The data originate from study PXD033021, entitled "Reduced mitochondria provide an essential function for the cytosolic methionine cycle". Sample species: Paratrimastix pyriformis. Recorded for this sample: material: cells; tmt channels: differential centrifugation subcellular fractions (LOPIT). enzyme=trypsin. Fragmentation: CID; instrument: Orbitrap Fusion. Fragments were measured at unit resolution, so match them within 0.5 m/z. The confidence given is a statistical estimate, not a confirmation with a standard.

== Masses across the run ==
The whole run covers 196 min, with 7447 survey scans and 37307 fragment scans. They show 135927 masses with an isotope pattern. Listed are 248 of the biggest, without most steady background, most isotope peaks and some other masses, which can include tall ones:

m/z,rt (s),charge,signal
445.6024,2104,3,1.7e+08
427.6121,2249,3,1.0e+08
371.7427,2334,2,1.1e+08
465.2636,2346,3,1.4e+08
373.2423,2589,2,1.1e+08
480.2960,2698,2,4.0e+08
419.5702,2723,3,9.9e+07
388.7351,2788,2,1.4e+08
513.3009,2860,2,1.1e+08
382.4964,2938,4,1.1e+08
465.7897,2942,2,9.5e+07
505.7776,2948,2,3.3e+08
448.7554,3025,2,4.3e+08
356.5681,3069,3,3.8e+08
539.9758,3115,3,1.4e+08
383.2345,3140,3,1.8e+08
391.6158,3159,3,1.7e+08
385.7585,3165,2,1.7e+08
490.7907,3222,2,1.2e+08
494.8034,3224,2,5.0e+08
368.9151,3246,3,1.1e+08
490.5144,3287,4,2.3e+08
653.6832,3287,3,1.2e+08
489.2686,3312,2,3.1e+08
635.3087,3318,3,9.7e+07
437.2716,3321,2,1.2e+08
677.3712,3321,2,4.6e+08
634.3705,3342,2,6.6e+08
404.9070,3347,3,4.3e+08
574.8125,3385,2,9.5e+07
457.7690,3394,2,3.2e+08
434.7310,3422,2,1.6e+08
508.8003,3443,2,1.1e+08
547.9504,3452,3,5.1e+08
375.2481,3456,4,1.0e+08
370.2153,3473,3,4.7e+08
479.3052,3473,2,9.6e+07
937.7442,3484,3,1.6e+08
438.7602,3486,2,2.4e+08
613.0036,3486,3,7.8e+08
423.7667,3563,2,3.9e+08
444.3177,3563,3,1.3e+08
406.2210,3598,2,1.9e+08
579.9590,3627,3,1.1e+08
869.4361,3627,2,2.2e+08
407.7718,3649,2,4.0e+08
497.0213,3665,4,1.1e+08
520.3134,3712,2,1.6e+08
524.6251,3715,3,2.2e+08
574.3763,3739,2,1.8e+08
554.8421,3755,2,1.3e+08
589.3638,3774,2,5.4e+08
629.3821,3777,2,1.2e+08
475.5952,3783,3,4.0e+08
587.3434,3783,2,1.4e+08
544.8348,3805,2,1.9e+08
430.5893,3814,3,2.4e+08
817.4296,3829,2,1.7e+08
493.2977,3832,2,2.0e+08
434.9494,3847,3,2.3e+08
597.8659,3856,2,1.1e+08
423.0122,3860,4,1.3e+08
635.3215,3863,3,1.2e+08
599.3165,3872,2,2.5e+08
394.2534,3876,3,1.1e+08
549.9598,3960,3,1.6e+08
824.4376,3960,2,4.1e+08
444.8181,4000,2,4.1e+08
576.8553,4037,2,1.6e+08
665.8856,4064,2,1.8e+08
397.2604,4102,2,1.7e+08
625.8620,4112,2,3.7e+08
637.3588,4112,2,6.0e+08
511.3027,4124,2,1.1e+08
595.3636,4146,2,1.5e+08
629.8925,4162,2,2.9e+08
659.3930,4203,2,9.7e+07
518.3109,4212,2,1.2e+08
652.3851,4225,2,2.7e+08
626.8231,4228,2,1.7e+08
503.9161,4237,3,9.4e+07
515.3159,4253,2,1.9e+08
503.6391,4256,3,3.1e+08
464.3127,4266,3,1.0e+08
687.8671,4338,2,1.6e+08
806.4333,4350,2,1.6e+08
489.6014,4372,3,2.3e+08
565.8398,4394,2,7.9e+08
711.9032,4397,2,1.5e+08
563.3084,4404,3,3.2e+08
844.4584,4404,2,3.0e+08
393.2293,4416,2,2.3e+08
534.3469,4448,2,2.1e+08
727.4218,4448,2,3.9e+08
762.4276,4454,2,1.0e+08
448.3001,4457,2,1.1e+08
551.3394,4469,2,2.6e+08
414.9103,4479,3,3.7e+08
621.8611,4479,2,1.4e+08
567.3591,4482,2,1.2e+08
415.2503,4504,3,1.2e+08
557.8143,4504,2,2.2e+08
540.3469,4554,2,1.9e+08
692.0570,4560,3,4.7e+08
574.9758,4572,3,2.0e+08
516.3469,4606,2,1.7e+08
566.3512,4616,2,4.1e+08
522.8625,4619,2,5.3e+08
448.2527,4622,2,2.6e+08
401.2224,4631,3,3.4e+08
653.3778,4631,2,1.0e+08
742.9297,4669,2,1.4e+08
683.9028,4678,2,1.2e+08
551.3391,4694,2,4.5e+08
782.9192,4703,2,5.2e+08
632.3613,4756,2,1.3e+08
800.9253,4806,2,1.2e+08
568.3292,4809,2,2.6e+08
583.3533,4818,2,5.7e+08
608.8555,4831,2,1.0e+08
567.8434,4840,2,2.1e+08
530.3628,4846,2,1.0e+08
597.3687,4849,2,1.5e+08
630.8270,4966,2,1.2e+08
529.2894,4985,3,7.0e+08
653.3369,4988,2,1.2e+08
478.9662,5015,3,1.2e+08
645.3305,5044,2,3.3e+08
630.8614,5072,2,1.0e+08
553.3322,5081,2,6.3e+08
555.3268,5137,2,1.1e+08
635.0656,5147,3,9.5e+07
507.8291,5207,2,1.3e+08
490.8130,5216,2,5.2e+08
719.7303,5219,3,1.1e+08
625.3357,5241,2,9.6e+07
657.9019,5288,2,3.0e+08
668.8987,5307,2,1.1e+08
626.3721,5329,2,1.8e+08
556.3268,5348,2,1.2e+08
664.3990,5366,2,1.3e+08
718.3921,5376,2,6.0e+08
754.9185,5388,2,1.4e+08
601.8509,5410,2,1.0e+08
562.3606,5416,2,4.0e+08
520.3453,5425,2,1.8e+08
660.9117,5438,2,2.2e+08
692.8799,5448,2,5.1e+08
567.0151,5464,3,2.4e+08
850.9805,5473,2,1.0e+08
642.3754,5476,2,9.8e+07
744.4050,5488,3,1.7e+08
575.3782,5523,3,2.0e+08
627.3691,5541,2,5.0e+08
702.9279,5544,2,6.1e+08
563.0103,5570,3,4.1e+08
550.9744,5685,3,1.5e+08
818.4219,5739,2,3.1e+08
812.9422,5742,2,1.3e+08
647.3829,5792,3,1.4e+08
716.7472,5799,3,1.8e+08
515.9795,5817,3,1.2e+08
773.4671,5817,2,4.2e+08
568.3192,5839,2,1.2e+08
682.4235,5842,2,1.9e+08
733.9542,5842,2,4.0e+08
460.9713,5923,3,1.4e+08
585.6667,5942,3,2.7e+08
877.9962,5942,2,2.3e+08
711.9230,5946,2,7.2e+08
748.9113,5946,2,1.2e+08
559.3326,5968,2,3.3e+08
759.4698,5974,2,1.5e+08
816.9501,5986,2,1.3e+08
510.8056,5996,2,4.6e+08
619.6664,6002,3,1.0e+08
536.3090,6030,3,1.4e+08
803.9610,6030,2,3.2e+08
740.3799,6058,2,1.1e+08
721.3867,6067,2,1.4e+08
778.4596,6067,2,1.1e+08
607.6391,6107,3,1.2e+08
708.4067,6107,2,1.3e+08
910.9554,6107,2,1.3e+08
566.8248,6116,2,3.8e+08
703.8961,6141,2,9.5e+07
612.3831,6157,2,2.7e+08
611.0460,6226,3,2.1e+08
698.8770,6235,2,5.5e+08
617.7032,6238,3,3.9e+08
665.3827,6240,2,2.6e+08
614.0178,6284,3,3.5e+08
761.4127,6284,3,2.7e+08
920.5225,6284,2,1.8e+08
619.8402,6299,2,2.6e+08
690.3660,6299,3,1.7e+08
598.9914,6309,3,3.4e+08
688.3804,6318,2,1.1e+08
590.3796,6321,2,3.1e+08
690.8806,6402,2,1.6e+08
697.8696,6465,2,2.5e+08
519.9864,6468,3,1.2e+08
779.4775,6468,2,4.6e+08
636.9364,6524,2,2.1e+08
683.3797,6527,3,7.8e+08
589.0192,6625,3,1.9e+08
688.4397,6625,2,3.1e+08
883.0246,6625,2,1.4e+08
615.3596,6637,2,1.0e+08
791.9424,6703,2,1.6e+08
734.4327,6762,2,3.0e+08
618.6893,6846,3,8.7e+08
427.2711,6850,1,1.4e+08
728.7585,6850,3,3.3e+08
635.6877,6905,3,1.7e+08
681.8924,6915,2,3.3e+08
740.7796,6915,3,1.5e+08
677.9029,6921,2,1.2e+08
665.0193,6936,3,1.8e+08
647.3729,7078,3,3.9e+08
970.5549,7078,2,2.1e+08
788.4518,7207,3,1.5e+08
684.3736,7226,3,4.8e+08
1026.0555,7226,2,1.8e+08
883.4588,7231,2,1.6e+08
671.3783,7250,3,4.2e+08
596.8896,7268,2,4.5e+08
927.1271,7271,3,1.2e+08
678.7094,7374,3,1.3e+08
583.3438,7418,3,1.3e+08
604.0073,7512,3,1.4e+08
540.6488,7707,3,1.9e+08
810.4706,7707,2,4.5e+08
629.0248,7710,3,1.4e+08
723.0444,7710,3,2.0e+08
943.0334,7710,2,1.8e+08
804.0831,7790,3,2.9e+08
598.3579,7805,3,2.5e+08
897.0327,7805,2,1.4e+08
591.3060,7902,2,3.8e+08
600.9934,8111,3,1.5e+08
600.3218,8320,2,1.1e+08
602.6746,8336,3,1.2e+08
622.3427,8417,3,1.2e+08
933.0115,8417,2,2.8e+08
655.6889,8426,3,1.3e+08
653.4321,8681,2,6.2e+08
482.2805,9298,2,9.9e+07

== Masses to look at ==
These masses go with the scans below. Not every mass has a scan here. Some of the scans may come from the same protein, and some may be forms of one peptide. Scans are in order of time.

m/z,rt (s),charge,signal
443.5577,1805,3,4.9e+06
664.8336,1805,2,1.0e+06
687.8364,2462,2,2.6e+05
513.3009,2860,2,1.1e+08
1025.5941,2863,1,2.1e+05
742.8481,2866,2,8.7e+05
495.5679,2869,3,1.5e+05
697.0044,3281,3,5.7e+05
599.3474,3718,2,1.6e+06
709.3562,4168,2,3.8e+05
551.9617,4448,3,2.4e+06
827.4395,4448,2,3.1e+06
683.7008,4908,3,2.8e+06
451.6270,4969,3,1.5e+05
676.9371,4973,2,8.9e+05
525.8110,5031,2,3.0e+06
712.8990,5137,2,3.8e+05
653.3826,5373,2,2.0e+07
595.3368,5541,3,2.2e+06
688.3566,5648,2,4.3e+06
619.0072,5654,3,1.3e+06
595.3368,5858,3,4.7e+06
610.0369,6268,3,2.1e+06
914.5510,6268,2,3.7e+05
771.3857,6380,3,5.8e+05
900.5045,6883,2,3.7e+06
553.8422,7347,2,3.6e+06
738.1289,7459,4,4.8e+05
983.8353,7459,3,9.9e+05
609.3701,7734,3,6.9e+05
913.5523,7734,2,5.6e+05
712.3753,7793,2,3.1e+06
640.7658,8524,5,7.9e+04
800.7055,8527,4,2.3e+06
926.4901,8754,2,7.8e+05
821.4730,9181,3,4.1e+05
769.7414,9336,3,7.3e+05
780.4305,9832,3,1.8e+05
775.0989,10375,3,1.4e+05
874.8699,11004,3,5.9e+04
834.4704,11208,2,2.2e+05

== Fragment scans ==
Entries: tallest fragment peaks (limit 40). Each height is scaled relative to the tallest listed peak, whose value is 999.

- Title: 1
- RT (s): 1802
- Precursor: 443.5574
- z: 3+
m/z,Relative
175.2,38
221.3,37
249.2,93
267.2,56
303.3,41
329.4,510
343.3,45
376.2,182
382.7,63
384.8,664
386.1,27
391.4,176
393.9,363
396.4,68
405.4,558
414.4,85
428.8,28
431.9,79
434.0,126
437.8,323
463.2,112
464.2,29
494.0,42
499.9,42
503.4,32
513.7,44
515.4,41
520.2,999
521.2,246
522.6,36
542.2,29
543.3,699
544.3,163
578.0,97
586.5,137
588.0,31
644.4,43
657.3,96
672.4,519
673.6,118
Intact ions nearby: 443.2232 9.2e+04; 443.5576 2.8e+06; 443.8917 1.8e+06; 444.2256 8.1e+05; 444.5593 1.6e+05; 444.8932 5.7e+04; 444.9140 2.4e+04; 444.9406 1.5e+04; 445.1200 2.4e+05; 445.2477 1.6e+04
Proposed sequence: (tmt)-IAEEHGC(cam)QR
Chance of being right: 0.99
From: Uncharacterized protein (PAPYR_6968, A0ABQ8UDY3)
Annotated peaks:
y1	175.2
y2	303.3
y3	463.2
y4	520.2
y5	657.3
y5(2+)	329.4
y6(2+)	393.9
b1	343.3
b2	414.4
b3	543.3
b4	672.4
b5(2+)	405.4
b6(2+)	434.0
b7(2+)	513.7
b8(2+)	578.0
a3	515.4
prec-H2O(3+)	437.8
y3 iso1	464.2
y4 iso1	521.2
b3 iso1	544.3
b4 iso1	673.6

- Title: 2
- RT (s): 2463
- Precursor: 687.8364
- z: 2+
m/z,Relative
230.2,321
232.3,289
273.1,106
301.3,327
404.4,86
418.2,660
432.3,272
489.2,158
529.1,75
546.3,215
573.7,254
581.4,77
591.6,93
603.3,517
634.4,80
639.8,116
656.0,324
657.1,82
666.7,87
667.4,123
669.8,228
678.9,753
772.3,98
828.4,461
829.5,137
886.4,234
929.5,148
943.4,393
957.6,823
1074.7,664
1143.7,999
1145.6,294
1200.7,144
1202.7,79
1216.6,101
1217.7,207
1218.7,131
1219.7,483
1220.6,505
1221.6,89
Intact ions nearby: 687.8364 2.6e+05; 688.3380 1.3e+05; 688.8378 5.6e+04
Proposed sequence: (tmt)-AMGGGPQEGEGR
Chance of being right: 0.99
From: Replication factor C subunit 3 (PAPYR_2522, A0ABQ8URC9)
Annotated peaks:
y2	232.3
y4	418.2
y7	772.3
y9	886.4
y10	943.4
y11	1074.7
b1	301.3
b2	432.3
b3	489.2
b4	546.3
b5	603.3
b7	828.4
b8	957.6
b10	1143.7
b11	1200.7
a1	273.1
a2	404.4
a8	929.5
prec-H2O(2+)	678.9

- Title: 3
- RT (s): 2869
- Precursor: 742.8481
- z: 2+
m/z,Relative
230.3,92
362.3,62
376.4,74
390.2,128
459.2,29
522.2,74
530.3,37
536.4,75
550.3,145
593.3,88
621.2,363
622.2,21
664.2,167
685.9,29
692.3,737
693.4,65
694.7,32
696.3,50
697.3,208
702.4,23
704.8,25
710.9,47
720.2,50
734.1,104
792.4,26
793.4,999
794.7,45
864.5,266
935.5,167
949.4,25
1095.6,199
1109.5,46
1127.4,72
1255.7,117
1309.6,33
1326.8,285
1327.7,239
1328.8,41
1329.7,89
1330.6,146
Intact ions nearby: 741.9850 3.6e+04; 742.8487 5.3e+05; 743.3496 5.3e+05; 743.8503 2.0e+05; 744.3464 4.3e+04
Proposed sequence: (tmt)-C(cam)C(cam)AAPC(cam)C(cam)K(tmt)
Chance of being right: 0.99
From: Uncharacterized protein (PAPYR_6968, A0ABQ8UDY3)
Annotated peaks:
y1	376.4
y2	536.4
y3	696.3
y4	793.4
y5	864.5
y6	935.5
y7	1095.6
b1	390.2
b2	550.3
b3	621.2
b4	692.3
b6	949.4
b7	1109.5
a1	362.3
a2	522.2
a3	593.3
prec-H2O(2+)	734.1
b3 iso1	622.2
b4 iso1	693.4

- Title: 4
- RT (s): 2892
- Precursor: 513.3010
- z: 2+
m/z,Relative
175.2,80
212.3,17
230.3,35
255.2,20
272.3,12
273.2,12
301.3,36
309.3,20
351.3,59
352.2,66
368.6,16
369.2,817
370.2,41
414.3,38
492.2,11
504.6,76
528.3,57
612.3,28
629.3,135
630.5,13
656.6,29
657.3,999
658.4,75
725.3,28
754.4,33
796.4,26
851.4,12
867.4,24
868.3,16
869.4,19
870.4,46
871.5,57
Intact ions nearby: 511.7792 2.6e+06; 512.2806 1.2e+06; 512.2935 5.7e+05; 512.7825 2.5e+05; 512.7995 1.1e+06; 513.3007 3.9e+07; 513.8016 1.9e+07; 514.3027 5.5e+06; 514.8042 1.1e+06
Proposed sequence: (tmt)-ALNEPPR
Chance of being right: 0.99
From: 60S ribosomal protein L12-A (PAPYR_9600, A0ABQ8UAS1)
Annotated peaks:
y1	175.2
y3	369.2
y5	612.3
y6	725.3
b1	301.3
b2	414.3
b3	528.3
b4	657.3
b5	754.4
y2-NH3	255.2
y3-H2O	351.3
y3-NH3	352.2
a1	273.2
a4	629.3
y3 iso1	370.2
b4 iso1	658.4

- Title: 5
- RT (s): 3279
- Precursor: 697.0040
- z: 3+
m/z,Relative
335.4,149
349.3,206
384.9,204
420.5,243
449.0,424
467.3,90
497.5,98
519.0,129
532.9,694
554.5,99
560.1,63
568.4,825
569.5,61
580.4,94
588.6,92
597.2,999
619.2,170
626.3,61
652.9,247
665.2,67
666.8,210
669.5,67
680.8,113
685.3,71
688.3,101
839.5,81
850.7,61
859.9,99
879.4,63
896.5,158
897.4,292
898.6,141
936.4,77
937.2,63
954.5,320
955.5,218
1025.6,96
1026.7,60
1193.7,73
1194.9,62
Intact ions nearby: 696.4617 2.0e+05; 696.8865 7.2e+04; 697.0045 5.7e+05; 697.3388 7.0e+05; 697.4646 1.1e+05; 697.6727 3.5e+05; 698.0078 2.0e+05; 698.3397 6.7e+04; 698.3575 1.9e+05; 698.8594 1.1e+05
Proposed sequence: (tmt)-LC(cam)GHAAGPAAGPTPTEHTD
Chance of being right: 0.99
From: Uncharacterized protein (PAPYR_6968, A0ABQ8UDY3)
Annotated peaks:
y8	897.4
y9	954.5
y10	1025.6
y12	1193.7
b4(2+)	349.3
b5(2+)	384.9
b6	839.5
b6(2+)	420.5
b7	896.5
b7(2+)	449.0
b8(2+)	497.5
b9(2+)	532.9
b10(2+)	568.4
b16(2+)	859.9
b17(3+)	619.2
y8-H2O	879.4
y9-H2O	936.4
b16-H2O(2+)	850.7
a4	669.5
b11(2+) or y12(2+)	597.2
y8 iso1	898.6
y9 iso1	955.5
y10 iso1	1026.7

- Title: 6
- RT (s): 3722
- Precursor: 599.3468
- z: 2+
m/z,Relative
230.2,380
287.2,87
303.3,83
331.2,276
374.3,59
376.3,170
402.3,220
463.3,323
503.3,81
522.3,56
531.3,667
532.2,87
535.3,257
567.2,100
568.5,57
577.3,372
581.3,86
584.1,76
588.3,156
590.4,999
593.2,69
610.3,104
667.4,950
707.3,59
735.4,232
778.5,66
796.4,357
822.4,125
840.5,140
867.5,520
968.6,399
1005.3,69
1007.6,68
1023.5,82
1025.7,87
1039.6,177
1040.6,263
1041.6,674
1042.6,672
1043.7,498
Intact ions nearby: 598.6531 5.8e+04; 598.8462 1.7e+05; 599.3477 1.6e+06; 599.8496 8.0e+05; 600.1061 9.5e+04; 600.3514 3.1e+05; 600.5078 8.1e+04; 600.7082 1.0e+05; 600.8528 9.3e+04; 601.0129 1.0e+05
Proposed sequence: (tmt)-TAEGFSK(tmt)
Chance of being right: 0.99
From: Oligoendopeptidase f (PAPYR_5209, A0ABQ8UMJ6)
Annotated peaks:
y1	376.3
y2	463.3
y3	610.3
y4	667.4
y5	796.4
y6	867.5
b1	331.2
b2	402.3
b3	531.3
b4	588.3
b5	735.4
b6	822.4
y5-H2O	778.5
a1	303.3
a2	374.3
a3	503.3
prec-H2O(2+)	590.4
b3 iso1	532.2

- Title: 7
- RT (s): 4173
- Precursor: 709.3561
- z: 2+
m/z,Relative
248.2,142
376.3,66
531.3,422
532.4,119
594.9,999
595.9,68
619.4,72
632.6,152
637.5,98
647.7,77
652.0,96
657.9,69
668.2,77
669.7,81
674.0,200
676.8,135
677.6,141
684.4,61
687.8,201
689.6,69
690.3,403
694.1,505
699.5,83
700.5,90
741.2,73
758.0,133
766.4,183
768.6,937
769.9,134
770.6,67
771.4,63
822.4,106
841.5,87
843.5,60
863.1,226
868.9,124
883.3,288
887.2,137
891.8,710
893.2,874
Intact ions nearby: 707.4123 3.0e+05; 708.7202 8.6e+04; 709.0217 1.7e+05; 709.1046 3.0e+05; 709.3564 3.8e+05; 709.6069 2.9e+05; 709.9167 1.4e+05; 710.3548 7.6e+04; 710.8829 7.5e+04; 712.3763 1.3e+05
Proposed sequence: (tmt)-NPNPNPNPNPN
Chance of being right: 0.25
From: DUF2428 domain-containing protein (PAPYR_1217, A0ABQ8UUE0), if the peptide is right
Annotated peaks:
y6 or b4	652.0
y8 or b6	863.1

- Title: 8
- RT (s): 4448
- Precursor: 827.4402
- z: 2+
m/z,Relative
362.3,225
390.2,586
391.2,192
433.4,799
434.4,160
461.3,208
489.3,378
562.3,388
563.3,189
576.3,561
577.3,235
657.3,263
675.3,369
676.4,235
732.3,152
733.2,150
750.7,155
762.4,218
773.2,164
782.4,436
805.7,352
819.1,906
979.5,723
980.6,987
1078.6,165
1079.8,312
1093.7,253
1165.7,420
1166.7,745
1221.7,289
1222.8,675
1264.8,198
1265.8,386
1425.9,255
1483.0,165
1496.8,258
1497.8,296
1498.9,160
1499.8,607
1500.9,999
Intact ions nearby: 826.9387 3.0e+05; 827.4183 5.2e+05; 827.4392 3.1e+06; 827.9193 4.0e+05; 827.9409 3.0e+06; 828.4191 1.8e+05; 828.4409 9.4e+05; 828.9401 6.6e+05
Proposed sequence: (tmt)-C(cam)VSVGC(cam)TVEGK(tmt)
Chance of being right: 0.99
From: 60S ribosomal protein L12-A (PAPYR_9600, A0ABQ8UAS1)
Annotated peaks:
y2	433.4
y3	562.3
y5	762.4
y7	979.5
y8	1078.6
y9	1165.7
y10	1264.8
b1	390.2
b2	489.3
b3	576.3
b4	675.3
b5	732.3
b9	1221.7
b4-H2O	657.3
a1	362.3
a2	461.3
b1 iso1	391.2
y2 iso1	434.4
y3 iso1	563.3
b3 iso1	577.3

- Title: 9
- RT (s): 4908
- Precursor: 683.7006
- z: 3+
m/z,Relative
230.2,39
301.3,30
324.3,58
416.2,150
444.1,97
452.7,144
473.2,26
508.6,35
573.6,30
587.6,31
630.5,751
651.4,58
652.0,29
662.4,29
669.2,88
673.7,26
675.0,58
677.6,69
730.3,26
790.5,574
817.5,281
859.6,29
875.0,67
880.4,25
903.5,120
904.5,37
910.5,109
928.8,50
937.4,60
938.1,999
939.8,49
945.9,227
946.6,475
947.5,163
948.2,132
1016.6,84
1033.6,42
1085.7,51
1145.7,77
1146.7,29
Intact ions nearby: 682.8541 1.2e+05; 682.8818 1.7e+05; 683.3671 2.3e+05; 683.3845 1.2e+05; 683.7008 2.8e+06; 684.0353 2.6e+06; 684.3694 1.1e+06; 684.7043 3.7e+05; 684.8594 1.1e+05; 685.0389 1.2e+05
Proposed sequence: (tmt)-ADSTADLIEQEK(tmt)DR
Chance of being right: 0.99
From: WD-40 repeat protein (PAPYR_7682, A0ABQ8UCF2)
Annotated peaks:
y3(2+)	324.3
y6	1033.6
y8(2+)	630.5
y12(2+)	817.5
y13(2+)	875.0
b1	301.3
b2	416.2
b6	790.5
b7	903.5
b8	1016.6
b9	1145.7
b12(2+)	880.4
b13(2+)	938.1
b7(2+) or y5(2+)	452.7

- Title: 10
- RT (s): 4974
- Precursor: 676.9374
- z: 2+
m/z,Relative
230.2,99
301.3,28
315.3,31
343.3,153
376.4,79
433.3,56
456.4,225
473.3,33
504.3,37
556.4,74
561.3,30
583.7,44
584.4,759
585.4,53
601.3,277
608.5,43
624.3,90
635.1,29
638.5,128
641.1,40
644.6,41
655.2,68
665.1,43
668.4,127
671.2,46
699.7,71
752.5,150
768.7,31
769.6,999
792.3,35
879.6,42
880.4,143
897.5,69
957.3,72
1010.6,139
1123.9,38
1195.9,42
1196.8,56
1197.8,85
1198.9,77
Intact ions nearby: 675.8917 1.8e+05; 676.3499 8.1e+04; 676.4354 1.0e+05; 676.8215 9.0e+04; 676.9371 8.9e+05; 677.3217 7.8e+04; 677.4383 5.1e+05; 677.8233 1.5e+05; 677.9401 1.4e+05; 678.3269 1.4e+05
Proposed sequence: (tmt)-LLQPAPAGK(tmt)
Chance of being right: 0.99
From: DUF2428 domain-containing protein (PAPYR_1217, A0ABQ8UUE0)
Annotated peaks:
y1	376.4
y2	433.3
y3	504.3
y4	601.3
y4(2+)	301.3
y6	769.6
y7	897.5
y8	1010.6
b1	343.3
b2	456.4
b3	584.4
b5	752.5
y7-H2O	879.6
y7-NH3	880.4
a1	315.3
a3	556.4
b3 iso1	585.4

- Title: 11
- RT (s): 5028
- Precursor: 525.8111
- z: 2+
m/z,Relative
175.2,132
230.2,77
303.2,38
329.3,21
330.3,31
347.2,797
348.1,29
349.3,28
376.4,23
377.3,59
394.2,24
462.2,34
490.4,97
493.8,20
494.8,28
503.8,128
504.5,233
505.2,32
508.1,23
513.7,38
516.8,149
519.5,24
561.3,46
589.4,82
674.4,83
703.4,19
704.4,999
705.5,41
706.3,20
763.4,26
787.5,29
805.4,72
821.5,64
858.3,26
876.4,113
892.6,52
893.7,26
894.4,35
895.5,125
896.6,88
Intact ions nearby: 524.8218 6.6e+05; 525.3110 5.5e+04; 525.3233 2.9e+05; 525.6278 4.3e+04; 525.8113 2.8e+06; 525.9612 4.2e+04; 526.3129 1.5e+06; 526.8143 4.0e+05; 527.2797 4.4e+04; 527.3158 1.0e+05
Proposed sequence: (tmt)-FLVDTAR
Chance of being right: 0.95
From: Replication factor C subunit 3 (PAPYR_2522, A0ABQ8URC9)
Annotated peaks:
y1	175.2
y3	347.2
y5	561.3
y6	674.4
b1	377.3
b2	490.4
b3	589.4
b4	704.4
b5	805.4
b6	876.4
b5-H2O	787.5
prec-H2O(2+)	516.8
b4 iso1	705.5

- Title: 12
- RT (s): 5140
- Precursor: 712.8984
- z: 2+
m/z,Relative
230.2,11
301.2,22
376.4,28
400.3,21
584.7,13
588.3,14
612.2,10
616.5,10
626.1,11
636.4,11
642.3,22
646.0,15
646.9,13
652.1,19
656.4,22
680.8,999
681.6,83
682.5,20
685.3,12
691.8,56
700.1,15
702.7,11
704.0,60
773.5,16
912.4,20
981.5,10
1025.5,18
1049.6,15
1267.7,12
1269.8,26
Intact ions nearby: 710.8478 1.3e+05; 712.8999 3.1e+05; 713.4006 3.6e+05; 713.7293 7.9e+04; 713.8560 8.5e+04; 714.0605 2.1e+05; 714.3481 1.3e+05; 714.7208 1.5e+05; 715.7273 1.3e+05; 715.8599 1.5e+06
Proposed sequence: (tmt)-AVLEMM(ox)EK(tmt)
Chance of being right: 0.70
Next best: (tmt)-AVLEM(ox)MEK(tmt) - 0.20
From: Oligoendopeptidase f (PAPYR_5209, A0ABQ8UMJ6)
Annotated peaks, assuming the first:
y1	376.4
b1	301.2
b2	400.3
b4	642.3
prec-H2O(2+)	704.0

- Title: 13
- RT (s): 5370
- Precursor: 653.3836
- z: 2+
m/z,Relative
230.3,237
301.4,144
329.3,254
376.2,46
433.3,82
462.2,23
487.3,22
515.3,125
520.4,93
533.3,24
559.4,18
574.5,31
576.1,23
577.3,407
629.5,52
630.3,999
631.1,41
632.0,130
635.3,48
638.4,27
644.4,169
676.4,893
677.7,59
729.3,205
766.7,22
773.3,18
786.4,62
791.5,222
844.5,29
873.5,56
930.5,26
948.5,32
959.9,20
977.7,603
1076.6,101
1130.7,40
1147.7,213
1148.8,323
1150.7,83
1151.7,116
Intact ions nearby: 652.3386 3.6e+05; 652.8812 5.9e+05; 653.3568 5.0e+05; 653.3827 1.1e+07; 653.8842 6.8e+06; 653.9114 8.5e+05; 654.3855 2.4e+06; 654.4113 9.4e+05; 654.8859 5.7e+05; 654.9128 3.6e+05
Proposed sequence: (tmt)-VWDVGSGK(tmt)
Chance of being right: 0.99
From: WD-40 repeat protein (PAPYR_7682, A0ABQ8UCF2)
Annotated peaks:
y1	376.2
y2	433.3
y3	520.4
y4	577.3
y5	676.4
y6	791.5
y7	977.7
b1	329.3
b2	515.3
b3	630.3
b4	729.3
b5	786.4
b6	873.5
b7	930.5
y4-H2O	559.4
y6-H2O	773.3
a1	301.4
a2	487.3
prec-H2O(2+)	644.4

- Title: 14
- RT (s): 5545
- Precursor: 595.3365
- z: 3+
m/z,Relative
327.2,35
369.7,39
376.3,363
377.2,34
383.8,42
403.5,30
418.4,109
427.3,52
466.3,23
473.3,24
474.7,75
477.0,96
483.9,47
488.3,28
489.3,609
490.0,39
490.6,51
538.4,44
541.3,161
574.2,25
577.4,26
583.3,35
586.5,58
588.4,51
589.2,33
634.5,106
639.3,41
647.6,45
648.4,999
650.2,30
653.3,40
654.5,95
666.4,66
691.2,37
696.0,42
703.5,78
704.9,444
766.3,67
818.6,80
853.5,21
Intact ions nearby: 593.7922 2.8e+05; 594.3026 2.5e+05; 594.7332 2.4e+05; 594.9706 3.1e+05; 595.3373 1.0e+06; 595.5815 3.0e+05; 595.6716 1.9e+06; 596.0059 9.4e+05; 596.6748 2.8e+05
Proposed sequence: (tmt)-HN(deam)GNISLDDVIK(tmt)
Chance of being right: 0.70
Next best: (tmt)-HNGN(deam)ISLDDVIK(tmt) - 0.25
From: 60S ribosomal protein L12-A (PAPYR_9600, A0ABQ8UAS1)
Annotated peaks, assuming the first:
y1	376.3
y2	489.3
y3	588.4
y4	703.5
y5	818.6
y6(2+)	466.3
b4	653.3
b4(2+)	327.2
b6	853.5
b6(2+)	427.3
b7(2+)	483.9
b8(2+)	541.3
b10(2+)	648.4
b11(2+)	704.9
b6-H2O(2+)	418.4
y1 iso1	377.2

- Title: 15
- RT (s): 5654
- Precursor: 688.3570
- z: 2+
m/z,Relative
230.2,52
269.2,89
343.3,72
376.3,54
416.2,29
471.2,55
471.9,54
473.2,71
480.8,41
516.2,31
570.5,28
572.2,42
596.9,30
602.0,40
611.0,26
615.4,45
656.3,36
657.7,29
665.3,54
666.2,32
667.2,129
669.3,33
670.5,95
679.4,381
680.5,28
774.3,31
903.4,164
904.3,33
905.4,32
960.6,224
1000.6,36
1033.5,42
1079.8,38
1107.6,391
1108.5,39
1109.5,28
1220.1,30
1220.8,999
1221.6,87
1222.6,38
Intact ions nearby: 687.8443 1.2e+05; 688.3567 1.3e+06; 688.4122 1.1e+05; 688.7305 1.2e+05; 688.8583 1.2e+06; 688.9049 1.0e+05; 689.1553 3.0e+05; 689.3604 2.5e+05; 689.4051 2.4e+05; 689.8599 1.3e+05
Proposed sequence: (tmt)-LQTDSEGFLH
Chance of being right: 0.99
From: DNA helicase (PAPYR_892, A0ABQ8UX00)
Annotated peaks:
y2	269.2
y3	416.2
y4	473.2
y9	1033.5
b1	343.3
b2	471.2
b5	774.3
b6	903.4
b7	960.6
b8	1107.6
b9	1220.8
b4-H2O	669.3
b4-NH3	670.5
prec-H2O(2+)	679.4
b6 iso1	904.3
b8 iso1	1108.5
b9 iso1	1221.6

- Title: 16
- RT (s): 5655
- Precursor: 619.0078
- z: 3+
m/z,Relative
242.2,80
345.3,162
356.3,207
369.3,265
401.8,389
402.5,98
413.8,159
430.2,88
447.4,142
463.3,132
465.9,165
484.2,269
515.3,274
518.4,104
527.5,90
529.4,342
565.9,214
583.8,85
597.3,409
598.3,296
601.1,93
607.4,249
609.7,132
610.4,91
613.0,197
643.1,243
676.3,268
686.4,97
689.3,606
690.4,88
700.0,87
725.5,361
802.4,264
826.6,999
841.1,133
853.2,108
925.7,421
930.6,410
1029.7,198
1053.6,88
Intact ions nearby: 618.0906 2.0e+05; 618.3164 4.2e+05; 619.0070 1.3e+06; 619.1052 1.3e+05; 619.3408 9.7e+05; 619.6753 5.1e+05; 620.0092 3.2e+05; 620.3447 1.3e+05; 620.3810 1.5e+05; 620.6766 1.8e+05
Proposed sequence: (tmt)-SIVC(cam)LQVTQLDGHR
Chance of being right: 0.99
From: WD-40 repeat protein (PAPYR_7682, A0ABQ8UCF2)
Annotated peaks:
y3	369.3
y4	484.2
y5	597.3
y6	725.5
y7	826.6
y7(2+)	413.8
y8	925.7
y8(2+)	463.3
y9	1053.6
y9(2+)	527.5
y10(2+)	583.8
b2	430.2
b3	529.4
b4	689.3
b5	802.4
b5(2+)	401.8
b6	930.6
b7	1029.7
b7(2+)	515.3
b8(2+)	565.9
b10(2+)	686.4
b13(2+)	841.1
a2	402.5
b4 iso1	690.4

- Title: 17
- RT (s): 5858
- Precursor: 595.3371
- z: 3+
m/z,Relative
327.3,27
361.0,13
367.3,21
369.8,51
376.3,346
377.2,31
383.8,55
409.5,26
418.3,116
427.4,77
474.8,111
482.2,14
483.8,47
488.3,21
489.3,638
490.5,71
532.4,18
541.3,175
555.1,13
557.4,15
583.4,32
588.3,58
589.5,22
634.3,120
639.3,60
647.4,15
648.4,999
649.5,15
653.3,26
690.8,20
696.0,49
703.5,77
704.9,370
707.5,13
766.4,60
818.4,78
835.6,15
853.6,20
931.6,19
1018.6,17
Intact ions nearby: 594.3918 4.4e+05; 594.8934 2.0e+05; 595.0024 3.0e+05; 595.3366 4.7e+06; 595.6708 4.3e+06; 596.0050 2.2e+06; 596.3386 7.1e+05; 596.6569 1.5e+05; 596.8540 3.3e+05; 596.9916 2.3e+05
Proposed sequence: (tmt)-HN(deam)GNISLDDVIK(tmt)
Chance of being right: 0.95
From: 60S ribosomal protein L12-A (PAPYR_9600, A0ABQ8UAS1)
Annotated peaks:
y1	376.3
y2	489.3
y3	588.3
y4	703.5
y5	818.4
y6	931.6
y7	1018.6
b1	367.3
b4	653.3
b4(2+)	327.3
b5	766.4
b5(2+)	383.8
b6(2+)	427.4
b7(2+)	483.8
b8(2+)	541.3
b10(2+)	648.4
b11(2+)	704.9
b6-H2O(2+)	418.3
b7-H2O(2+)	474.8
b10-H2O(2+)	639.3
b11-H2O(2+)	696.0
y1 iso1	377.2
y2 iso1	490.5
y3 iso1	589.5

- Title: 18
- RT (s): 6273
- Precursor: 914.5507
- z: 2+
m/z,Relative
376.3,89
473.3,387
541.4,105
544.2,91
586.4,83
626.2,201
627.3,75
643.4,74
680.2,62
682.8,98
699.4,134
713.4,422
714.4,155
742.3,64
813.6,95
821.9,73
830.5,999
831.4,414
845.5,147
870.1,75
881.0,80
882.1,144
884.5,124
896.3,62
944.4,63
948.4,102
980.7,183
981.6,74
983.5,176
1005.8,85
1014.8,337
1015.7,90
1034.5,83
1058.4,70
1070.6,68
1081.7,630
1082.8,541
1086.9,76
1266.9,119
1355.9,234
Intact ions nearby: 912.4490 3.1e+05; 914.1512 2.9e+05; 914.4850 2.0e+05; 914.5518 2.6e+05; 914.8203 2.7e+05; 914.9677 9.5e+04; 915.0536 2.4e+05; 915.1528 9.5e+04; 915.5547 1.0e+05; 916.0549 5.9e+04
Proposed sequence: (tmt)-AVGGEVAAVSTLAPK(tmt)
Chance of being right: 0.99
From: 60S ribosomal protein L12-A (PAPYR_9600, A0ABQ8UAS1)
Annotated peaks:
y1	376.3
y2	473.3
y6	845.5
y8	1015.7
b5	643.4
b6	742.3
b7	813.6
b8	884.5
b9	983.5
b10	1070.6
b13	1355.9
y3 or y9(2+)	544.2

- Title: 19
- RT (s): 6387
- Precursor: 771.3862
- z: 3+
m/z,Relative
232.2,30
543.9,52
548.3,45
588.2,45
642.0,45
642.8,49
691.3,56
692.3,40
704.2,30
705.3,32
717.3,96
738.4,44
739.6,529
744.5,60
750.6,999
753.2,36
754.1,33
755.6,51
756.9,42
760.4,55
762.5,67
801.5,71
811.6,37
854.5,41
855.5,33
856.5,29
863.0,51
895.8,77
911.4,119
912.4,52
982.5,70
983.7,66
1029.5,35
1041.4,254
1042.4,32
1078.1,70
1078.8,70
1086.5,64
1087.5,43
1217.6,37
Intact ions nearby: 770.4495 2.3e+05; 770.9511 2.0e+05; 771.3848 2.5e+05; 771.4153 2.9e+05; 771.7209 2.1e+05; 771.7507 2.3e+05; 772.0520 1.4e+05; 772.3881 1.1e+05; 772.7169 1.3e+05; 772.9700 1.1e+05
Proposed sequence: not identified

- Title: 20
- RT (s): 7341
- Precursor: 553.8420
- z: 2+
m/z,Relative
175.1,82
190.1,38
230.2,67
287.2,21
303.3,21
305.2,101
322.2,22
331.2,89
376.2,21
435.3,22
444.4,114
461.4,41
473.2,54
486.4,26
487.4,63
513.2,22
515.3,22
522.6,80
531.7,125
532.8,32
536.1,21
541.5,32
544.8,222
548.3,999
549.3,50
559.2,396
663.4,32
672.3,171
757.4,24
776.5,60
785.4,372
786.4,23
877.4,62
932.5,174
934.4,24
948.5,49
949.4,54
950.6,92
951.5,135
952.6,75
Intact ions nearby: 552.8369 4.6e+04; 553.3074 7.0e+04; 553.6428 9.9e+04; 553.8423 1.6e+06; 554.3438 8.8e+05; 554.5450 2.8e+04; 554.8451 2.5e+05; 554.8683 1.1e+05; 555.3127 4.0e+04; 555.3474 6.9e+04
Proposed sequence: (tmt)-TLDLLFR
Chance of being right: 0.99
From: AP-4 complex subunit epsilon (PAPYR_6593, A0ABQ8ULY5)
Annotated peaks:
y1	175.1
y2	322.2
y3	435.3
y4	548.3
y5	663.4
y6	776.5
b1	331.2
b2	444.4
b3	559.2
b4	672.3
b5	785.4
b6	932.5
y2-NH3	305.2
a1	303.3
a5	757.4
prec-H2O(2+)	544.8
y4 iso1	549.3
b5 iso1	786.4

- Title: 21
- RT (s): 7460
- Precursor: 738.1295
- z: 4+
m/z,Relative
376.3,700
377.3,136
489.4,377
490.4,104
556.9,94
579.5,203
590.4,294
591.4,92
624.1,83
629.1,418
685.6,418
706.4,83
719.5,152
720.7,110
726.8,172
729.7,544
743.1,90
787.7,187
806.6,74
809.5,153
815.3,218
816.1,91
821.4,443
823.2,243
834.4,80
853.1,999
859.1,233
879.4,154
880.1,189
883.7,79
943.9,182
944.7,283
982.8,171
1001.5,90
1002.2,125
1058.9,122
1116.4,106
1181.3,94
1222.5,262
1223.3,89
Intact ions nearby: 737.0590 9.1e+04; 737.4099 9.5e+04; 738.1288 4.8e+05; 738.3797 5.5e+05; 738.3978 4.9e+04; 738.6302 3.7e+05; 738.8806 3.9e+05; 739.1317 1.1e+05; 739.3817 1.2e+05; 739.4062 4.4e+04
Proposed sequence: (tmt)-YIGSHQLEVLDC(cam)LEDNDETLK(tmt)
Chance of being right: 0.99
From: AP-4 complex subunit epsilon (PAPYR_6593, A0ABQ8ULY5)
Annotated peaks:
y1	376.3
y2	489.4
y3	590.4
y4	719.5
y5	834.4
y20(3+)	853.1
b8(2+)	579.5
b9(2+)	629.1
b10(2+)	685.6
b11(2+)	743.1
b12(2+)	823.2
b13(2+)	879.4
b14(2+)	943.9
b15(2+)	1001.5
b16(2+)	1058.9
b17(2+)	1116.4
y1 iso1	377.3
y2 iso1	490.4
y3 iso1	591.4

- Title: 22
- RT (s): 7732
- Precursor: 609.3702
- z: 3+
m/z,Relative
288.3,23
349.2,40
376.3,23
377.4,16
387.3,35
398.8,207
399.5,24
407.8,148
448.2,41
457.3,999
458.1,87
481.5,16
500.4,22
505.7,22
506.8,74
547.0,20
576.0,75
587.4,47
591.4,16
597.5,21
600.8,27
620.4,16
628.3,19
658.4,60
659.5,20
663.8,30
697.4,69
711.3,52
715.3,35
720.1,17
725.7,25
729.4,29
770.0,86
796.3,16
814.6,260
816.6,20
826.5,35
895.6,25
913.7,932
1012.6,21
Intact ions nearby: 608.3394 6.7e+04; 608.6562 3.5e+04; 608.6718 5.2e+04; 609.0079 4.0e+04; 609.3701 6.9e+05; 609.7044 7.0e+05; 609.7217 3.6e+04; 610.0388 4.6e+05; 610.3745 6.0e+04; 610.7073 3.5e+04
Proposed sequence: (tmt)-VAEVSVVPSAASLVIR
Chance of being right: 0.99
From: 60S ribosomal protein L12-A (PAPYR_9600, A0ABQ8UAS1)
Annotated peaks:
y2	288.3
y3	387.3
y4	500.4
y5	587.4
y6	658.4
y7	729.4
y8	816.6
y9(2+)	457.3
y10	1012.6
b5	715.3
b6	814.6
b6(2+)	407.8
b14(2+)	770.0
b15(2+)	826.5
b5-H2O	697.4
b10-H2O(2+)	576.0
y9 or b7	913.7
y6 iso1	659.5

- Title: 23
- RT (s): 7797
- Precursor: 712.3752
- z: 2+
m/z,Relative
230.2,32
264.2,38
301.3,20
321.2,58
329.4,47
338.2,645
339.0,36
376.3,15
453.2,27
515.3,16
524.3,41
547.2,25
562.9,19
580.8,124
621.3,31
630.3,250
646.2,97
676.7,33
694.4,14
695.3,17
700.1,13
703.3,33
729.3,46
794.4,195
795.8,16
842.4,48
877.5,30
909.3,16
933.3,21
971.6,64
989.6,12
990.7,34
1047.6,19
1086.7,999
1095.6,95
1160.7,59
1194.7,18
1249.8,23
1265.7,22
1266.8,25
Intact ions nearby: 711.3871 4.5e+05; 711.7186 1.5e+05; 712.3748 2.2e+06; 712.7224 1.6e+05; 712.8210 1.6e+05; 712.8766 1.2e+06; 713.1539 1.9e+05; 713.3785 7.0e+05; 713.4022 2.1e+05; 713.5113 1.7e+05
Proposed sequence: (tmt)-VWDVLEDYR
Chance of being right: 0.99
From: WD-40 repeat protein (PAPYR_7682, A0ABQ8UCF2)
Annotated peaks:
y2	338.2
y3	453.2
y6	794.4
y8	1095.6
b1	329.4
b2	515.3
b3	630.3
b4	729.3
b5	842.4
b6	971.6
b7	1086.7
b8	1249.8
y2-NH3	321.2
a1	301.3
prec-H2O(2+)	703.3

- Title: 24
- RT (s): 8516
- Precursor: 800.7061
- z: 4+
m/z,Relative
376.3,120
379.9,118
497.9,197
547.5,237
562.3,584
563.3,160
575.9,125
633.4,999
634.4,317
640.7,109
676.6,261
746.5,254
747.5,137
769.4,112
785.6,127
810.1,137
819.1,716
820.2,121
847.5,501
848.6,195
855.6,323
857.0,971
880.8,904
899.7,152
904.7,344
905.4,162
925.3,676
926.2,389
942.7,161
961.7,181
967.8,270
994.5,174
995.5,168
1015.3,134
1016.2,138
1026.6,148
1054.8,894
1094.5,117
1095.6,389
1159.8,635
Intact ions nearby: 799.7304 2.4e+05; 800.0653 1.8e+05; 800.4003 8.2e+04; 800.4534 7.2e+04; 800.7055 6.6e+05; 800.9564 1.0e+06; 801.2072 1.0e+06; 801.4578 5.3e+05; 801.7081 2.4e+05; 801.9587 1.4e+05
Proposed sequence: (tmt)-APFSSGAFVGELVK(tmt)PLEEHLAGEK(tmt)
Chance of being right: 0.90
From: Oligoendopeptidase f (PAPYR_5209, A0ABQ8UMJ6)
Annotated peaks:
y1	376.3
y3	562.3
y4	633.4
y5	746.5
y10(2+)	676.6
y12(2+)	904.7
y20(3+)	857.0
b7	847.5
b8	994.5
b9(2+)	547.5
b10(2+)	575.9
b14(2+)	925.3
b19(3+)	819.1
b17(2+) or y16-H2O(2+)	1094.5
y3 iso1	563.3
y4 iso1	634.4
y5 iso1	747.5
b7 iso1	848.6

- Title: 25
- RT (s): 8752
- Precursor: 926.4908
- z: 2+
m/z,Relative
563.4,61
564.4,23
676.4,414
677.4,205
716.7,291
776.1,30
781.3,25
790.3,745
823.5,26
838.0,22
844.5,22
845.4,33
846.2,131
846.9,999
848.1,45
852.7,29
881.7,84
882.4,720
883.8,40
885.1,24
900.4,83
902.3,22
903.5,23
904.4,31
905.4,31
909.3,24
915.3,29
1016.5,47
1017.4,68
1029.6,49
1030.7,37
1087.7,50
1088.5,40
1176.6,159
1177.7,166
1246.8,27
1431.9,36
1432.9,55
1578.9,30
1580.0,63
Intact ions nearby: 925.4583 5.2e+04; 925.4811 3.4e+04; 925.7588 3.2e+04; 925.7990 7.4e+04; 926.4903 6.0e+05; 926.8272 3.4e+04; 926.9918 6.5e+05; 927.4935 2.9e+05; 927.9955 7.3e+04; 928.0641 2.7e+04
Proposed sequence: (tmt)-LGYIPAGQSEDAFIAA
Chance of being right: 0.90
From: Oligoendopeptidase f (PAPYR_5209, A0ABQ8UMJ6)
Annotated peaks:
y8	823.5
y12	1176.6
b3	563.4
b4	676.4
b6	844.5
b8	1029.6
b12	1431.9
b13	1578.9
b3 iso1	564.4
b4 iso1	677.4
b8 iso1	1030.7

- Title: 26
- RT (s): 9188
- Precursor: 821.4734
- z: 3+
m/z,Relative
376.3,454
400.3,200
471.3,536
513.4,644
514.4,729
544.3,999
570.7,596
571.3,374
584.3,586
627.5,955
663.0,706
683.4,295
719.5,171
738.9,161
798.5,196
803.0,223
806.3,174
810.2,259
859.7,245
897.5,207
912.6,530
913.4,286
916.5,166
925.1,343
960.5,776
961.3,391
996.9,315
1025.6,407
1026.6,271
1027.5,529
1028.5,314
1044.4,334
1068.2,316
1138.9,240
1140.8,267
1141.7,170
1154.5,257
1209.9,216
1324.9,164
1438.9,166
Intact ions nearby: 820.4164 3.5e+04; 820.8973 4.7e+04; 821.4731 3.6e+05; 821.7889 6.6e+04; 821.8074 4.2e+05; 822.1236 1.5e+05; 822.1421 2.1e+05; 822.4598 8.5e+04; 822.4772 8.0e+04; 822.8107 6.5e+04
Proposed sequence: (tmt)-VAAPTNDEILAILNDVAHK(tmt)
Chance of being right: 0.99
From: Replication factor C subunit 3 (PAPYR_2522, A0ABQ8URC9)
Annotated peaks:
y1	376.3
y2	513.4
y3	584.3
y4	683.4
y5	798.5
y6	912.6
y7	1025.6
y8	1138.9
y9	1209.9
y14(2+)	897.5
y16(2+)	996.9
b2	400.3
b3	471.3
b8	1027.5
b8(2+)	514.4
b9(2+)	570.7
b10(2+)	627.5
b11(2+)	663.0
b12(2+)	719.5
b18(2+)	1044.4
y7 iso1	1026.6
b8 iso1	1028.5

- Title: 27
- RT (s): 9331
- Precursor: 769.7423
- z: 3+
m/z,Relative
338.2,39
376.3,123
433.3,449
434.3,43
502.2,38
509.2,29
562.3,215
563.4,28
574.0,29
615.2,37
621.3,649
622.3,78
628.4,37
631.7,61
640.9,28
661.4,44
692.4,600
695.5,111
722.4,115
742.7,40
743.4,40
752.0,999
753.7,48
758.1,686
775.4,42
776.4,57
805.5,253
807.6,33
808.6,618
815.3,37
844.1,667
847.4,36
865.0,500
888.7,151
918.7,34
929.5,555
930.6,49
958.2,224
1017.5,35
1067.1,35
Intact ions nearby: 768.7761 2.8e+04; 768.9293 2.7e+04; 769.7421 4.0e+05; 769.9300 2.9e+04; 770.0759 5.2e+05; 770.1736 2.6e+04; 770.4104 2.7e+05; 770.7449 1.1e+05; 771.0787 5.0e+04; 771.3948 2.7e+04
Proposed sequence: (tmt)-GDLLFIEEDQLLAPDAYR
Chance of being right: 0.99
From: Alpha-1,6-mannosyl-glycoprotein 2-beta-N-acetylglucosaminyltransferase (PAPYR_3117, A0ABQ8US04)
Annotated peaks:
y2	338.2
y5	621.3
y6	692.4
y7	805.5
y8	918.7
b4	628.4
b5	775.4
b6	888.7
b7	1017.5
b10(2+)	695.5
b11(2+)	752.0
b12(2+)	808.6
b13(2+)	844.1
b17(2+)	1067.1
y13-H2O(2+)	758.1

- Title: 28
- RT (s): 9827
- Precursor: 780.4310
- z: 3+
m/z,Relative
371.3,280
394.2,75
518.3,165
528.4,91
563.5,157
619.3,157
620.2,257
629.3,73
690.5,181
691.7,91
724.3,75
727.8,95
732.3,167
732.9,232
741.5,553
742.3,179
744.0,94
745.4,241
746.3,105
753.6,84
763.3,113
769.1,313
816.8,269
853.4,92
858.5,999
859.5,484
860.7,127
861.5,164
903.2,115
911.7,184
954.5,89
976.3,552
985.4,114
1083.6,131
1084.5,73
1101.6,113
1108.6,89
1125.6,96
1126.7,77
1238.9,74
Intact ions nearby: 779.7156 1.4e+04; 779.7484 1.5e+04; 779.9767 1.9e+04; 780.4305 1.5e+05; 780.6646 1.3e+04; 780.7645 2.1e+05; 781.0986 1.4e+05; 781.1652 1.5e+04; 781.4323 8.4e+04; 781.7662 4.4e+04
Proposed sequence: (tmt)-LASLMIPGLLM(ox)TYATM(ox)PVR
Chance of being right: 0.99
From: Uncharacterized protein (PAPYR_6968, A0ABQ8UDY3)
Annotated peaks:
y3	371.3
y4	518.3
y5	619.3
y6	690.5
y7	853.4
y8	954.5
y9	1101.6
y13(2+)	741.5
b5	745.4
b6	858.5
b9	1125.6
b9(2+)	563.5
b10	1238.9
b10(2+)	620.2
b12(2+)	744.0
b15(2+)	911.7
b16(2+)	985.4
b16-H2O(2+)	976.3
y6 iso1	691.7
b5 iso1	746.3
b6 iso1	859.5
b9 iso1	1126.7

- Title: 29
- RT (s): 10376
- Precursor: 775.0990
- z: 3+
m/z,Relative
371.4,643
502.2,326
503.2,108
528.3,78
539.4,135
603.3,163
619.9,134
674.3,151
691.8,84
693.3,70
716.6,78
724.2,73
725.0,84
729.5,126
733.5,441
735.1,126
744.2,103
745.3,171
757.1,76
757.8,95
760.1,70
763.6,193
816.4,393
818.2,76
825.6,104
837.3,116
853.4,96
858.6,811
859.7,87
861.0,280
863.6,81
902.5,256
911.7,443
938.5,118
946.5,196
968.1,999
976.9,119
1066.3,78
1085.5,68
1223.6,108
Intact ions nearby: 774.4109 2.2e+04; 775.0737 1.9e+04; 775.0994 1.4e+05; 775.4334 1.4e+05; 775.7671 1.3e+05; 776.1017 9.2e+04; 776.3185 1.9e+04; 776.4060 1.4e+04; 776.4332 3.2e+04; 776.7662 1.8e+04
Compared with scan 28, this peptide measures about 16.00 Da lighter. Shared peaks include scan 28's b5, b6, b10(2+), b12(2+), b15(2+) and y3. Moved by the same mass: scan 28's y4 to 502.2, y5 to 603.3, y6 to 674.3, y7 to 837.3, y8 to 938.5.
Proposed sequence: (tmt)-LASLMIPGLLM(ox)TYATMPVR
Chance of being right: 0.99
From: Uncharacterized protein (PAPYR_6968, A0ABQ8UDY3)
Annotated peaks:
y3	371.4
y4	502.2
y5	603.3
y6	674.3
y7	837.3
y8	938.5
y9	1085.5
y13(2+)	733.5
b5	745.3
b6	858.6
b10(2+)	619.9
b11(2+)	693.3
b12(2+)	744.2
b13(2+)	825.6
b14(2+)	861.0
b15(2+)	911.7
b16(2+)	976.9
y13-H2O(2+)	724.2
y17-H2O(2+)	946.5
b12-H2O(2+)	735.1
b13-H2O(2+)	816.4
b15-H2O(2+)	902.5
b16-H2O(2+)	968.1
b18-H2O(2+)	1066.3
y4 iso1	503.2
b6 iso1	859.7

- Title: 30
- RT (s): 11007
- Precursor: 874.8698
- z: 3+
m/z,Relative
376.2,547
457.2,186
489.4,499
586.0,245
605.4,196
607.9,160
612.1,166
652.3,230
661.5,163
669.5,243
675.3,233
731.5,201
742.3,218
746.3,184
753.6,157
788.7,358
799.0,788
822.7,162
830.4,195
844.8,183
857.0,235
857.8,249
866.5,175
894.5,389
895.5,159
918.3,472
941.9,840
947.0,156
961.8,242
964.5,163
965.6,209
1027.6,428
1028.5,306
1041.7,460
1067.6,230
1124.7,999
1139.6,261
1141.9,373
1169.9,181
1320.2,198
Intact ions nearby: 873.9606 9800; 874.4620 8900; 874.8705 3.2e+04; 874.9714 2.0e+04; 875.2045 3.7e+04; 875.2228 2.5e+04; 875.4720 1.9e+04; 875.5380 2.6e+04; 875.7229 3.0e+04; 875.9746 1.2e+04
Proposed sequence: (tmt)-LINNETIPVIM(ox)PLVVELLK(tmt)
Chance of being right: 0.90
From: AP-4 complex subunit epsilon (PAPYR_6593, A0ABQ8ULY5)
Annotated peaks:
y1	376.2
y2	489.4
y4	731.5
y5	830.4
y8	1139.6
y12(2+)	799.0
b8	1124.7
b11(2+)	742.3
b15(2+)	947.0
b17(2+)	1067.6
b7 or y16(2+)	1027.6

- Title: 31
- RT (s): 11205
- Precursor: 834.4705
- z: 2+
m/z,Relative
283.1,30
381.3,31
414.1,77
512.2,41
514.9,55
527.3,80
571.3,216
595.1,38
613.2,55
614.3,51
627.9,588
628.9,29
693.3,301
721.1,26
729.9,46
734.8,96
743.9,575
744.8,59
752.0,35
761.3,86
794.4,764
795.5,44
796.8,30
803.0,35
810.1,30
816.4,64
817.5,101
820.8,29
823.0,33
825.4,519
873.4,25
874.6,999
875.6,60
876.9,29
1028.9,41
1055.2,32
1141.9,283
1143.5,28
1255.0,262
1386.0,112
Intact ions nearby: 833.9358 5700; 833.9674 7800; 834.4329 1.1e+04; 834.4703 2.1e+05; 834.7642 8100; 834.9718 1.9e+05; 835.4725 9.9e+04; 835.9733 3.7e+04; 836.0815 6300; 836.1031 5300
Proposed sequence: (tmt)-LASLM(ox)IPGLLMTY
Chance of being right: 0.95
From: Uncharacterized protein (PAPYR_6968, A0ABQ8UDY3)
Annotated peaks:
y2	283.1
y4	527.3
y7	794.4
b5	761.3
b6	874.6
b8	1028.9
b9	1141.9
b10	1255.0
b11	1386.0
prec-H2O(2+)	825.4
y7 iso1	795.5
b6 iso1	875.6

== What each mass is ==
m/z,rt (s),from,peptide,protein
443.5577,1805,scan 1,(tmt)-IAEEHGC(cam)QR,Uncharacterized protein (A0ABQ8UDY3)
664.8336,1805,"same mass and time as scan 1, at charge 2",(tmt)-IAEEHGC(cam)QR,Uncharacterized protein (A0ABQ8UDY3)
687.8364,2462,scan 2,(tmt)-AMGGGPQEGEGR,Replication factor C subunit 3 (A0ABQ8URC9)
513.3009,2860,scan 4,(tmt)-ALNEPPR,60S ribosomal protein L12-A (A0ABQ8UAS1)
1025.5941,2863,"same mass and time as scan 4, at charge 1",(tmt)-ALNEPPR,60S ribosomal protein L12-A (A0ABQ8UAS1)
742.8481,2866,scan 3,(tmt)-C(cam)C(cam)AAPC(cam)C(cam)K(tmt),Uncharacterized protein (A0ABQ8UDY3)
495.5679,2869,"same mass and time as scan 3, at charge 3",(tmt)-C(cam)C(cam)AAPC(cam)C(cam)K(tmt),Uncharacterized protein (A0ABQ8UDY3)
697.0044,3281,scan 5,(tmt)-LC(cam)GHAAGPAAGPTPTEHTD,Uncharacterized protein (A0ABQ8UDY3)
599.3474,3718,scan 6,(tmt)-TAEGFSK(tmt),Oligoendopeptidase f (A0ABQ8UMJ6)
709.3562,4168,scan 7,(tmt)-NPNPNPNPNPN (only a guess),"DUF2428 domain-containing protein (A0ABQ8UUE0), if the peptide is right"
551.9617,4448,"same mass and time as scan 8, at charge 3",(tmt)-C(cam)VSVGC(cam)TVEGK(tmt),60S ribosomal protein L12-A (A0ABQ8UAS1)
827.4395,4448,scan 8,(tmt)-C(cam)VSVGC(cam)TVEGK(tmt),60S ribosomal protein L12-A (A0ABQ8UAS1)
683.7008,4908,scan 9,(tmt)-ADSTADLIEQEK(tmt)DR,WD-40 repeat protein (A0ABQ8UCF2)
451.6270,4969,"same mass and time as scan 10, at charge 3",(tmt)-LLQPAPAGK(tmt),DUF2428 domain-containing protein (A0ABQ8UUE0)
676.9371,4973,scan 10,(tmt)-LLQPAPAGK(tmt),DUF2428 domain-containing protein (A0ABQ8UUE0)
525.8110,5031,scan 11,(tmt)-FLVDTAR,Replication factor C subunit 3 (A0ABQ8URC9)
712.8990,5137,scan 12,(tmt)-AVLEMM(ox)EK(tmt) (site uncertain),Oligoendopeptidase f (A0ABQ8UMJ6)
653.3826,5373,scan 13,(tmt)-VWDVGSGK(tmt),WD-40 repeat protein (A0ABQ8UCF2)
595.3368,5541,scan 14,(tmt)-HN(deam)GNISLDDVIK(tmt) (site uncertain),60S ribosomal protein L12-A (A0ABQ8UAS1)
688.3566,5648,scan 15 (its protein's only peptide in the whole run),(tmt)-LQTDSEGFLH,DNA helicase (A0ABQ8UX00) (rests on one peptide)
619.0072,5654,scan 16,(tmt)-SIVC(cam)LQVTQLDGHR,WD-40 repeat protein (A0ABQ8UCF2)
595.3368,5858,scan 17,(tmt)-HN(deam)GNISLDDVIK(tmt),60S ribosomal protein L12-A (A0ABQ8UAS1)
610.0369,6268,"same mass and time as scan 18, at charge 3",(tmt)-AVGGEVAAVSTLAPK(tmt),60S ribosomal protein L12-A (A0ABQ8UAS1)
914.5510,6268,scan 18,(tmt)-AVGGEVAAVSTLAPK(tmt),60S ribosomal protein L12-A (A0ABQ8UAS1)
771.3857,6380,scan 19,not assigned,-
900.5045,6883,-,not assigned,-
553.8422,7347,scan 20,(tmt)-TLDLLFR,AP-4 complex subunit epsilon (A0ABQ8ULY5)
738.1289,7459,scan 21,(tmt)-YIGSHQLEVLDC(cam)LEDNDETLK(tmt),AP-4 complex subunit epsilon (A0ABQ8ULY5)
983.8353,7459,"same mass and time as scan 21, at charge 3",(tmt)-YIGSHQLEVLDC(cam)LEDNDETLK(tmt),AP-4 complex subunit epsilon (A0ABQ8ULY5)
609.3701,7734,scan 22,(tmt)-VAEVSVVPSAASLVIR,60S ribosomal protein L12-A (A0ABQ8UAS1)
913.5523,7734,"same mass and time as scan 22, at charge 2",(tmt)-VAEVSVVPSAASLVIR,60S ribosomal protein L12-A (A0ABQ8UAS1)
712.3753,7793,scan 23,(tmt)-VWDVLEDYR,WD-40 repeat protein (A0ABQ8UCF2)
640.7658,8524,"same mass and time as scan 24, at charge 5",(tmt)-APFSSGAFVGELVK(tmt)PLEEHLAGEK(tmt),Oligoendopeptidase f (A0ABQ8UMJ6)
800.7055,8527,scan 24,(tmt)-APFSSGAFVGELVK(tmt)PLEEHLAGEK(tmt),Oligoendopeptidase f (A0ABQ8UMJ6)
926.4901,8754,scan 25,(tmt)-LGYIPAGQSEDAFIAA,Oligoendopeptidase f (A0ABQ8UMJ6)
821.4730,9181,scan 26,(tmt)-VAAPTNDEILAILNDVAHK(tmt),Replication factor C subunit 3 (A0ABQ8URC9)
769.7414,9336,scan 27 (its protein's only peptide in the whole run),(tmt)-GDLLFIEEDQLLAPDAYR,"Alpha-1,6-mannosyl-glycoprotein 2-beta-N-acetylglucosaminyltransferase (A0ABQ8US04) (rests on one peptide)"
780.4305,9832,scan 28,(tmt)-LASLMIPGLLM(ox)TYATM(ox)PVR,Uncharacterized protein (A0ABQ8UDY3)
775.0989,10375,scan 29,(tmt)-LASLMIPGLLM(ox)TYATMPVR,Uncharacterized protein (A0ABQ8UDY3)
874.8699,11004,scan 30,(tmt)-LINNETIPVIM(ox)PLVVELLK(tmt),AP-4 complex subunit epsilon (A0ABQ8ULY5)
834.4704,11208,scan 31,(tmt)-LASLM(ox)IPGLLMTY,Uncharacterized protein (A0ABQ8UDY3)

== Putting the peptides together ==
- Scans 1, 3, 5, 28, 29 and 31: 5 peptides of Uncharacterized protein (PAPYR_6968, A0ABQ8UDY3). These scans cover residues 104-112, 126-144, 198-205 and 218-236 of its 236 residues.
- Scans 2, 11 and 26: 3 peptides of Replication factor C subunit 3 (PAPYR_2522, A0ABQ8URC9). These scans cover residues 126-137, 195-213 and 265-271 of its 364 residues.
- Scans 4, 8, 14, 17, 18 and 22: 5 peptides of 60S ribosomal protein L12-A (PAPYR_9600, A0ABQ8UAS1). These scans cover residues 17-31, 68-90, 100-111 and 136-146 of its 165 residues.
- Scans 6, 12, 24 and 25: 4 peptides of Oligoendopeptidase f (PAPYR_5209, A0ABQ8UMJ6). These scans cover residues 78-85, 120-135, 197-203 and 627-650 of its 716 residues.
- Scans 9, 13, 16 and 23: 4 peptides of WD-40 repeat protein (PAPYR_7682, A0ABQ8UCF2). These scans cover residues 205-213, 267-280, 332-339 and 398-411 of its 973 residues.
- Scans 20, 21 and 30: 3 peptides of AP-4 complex subunit epsilon (PAPYR_6593, A0ABQ8ULY5). These scans cover residues 251-269, 461-481 and 484-490 of its 733 residues.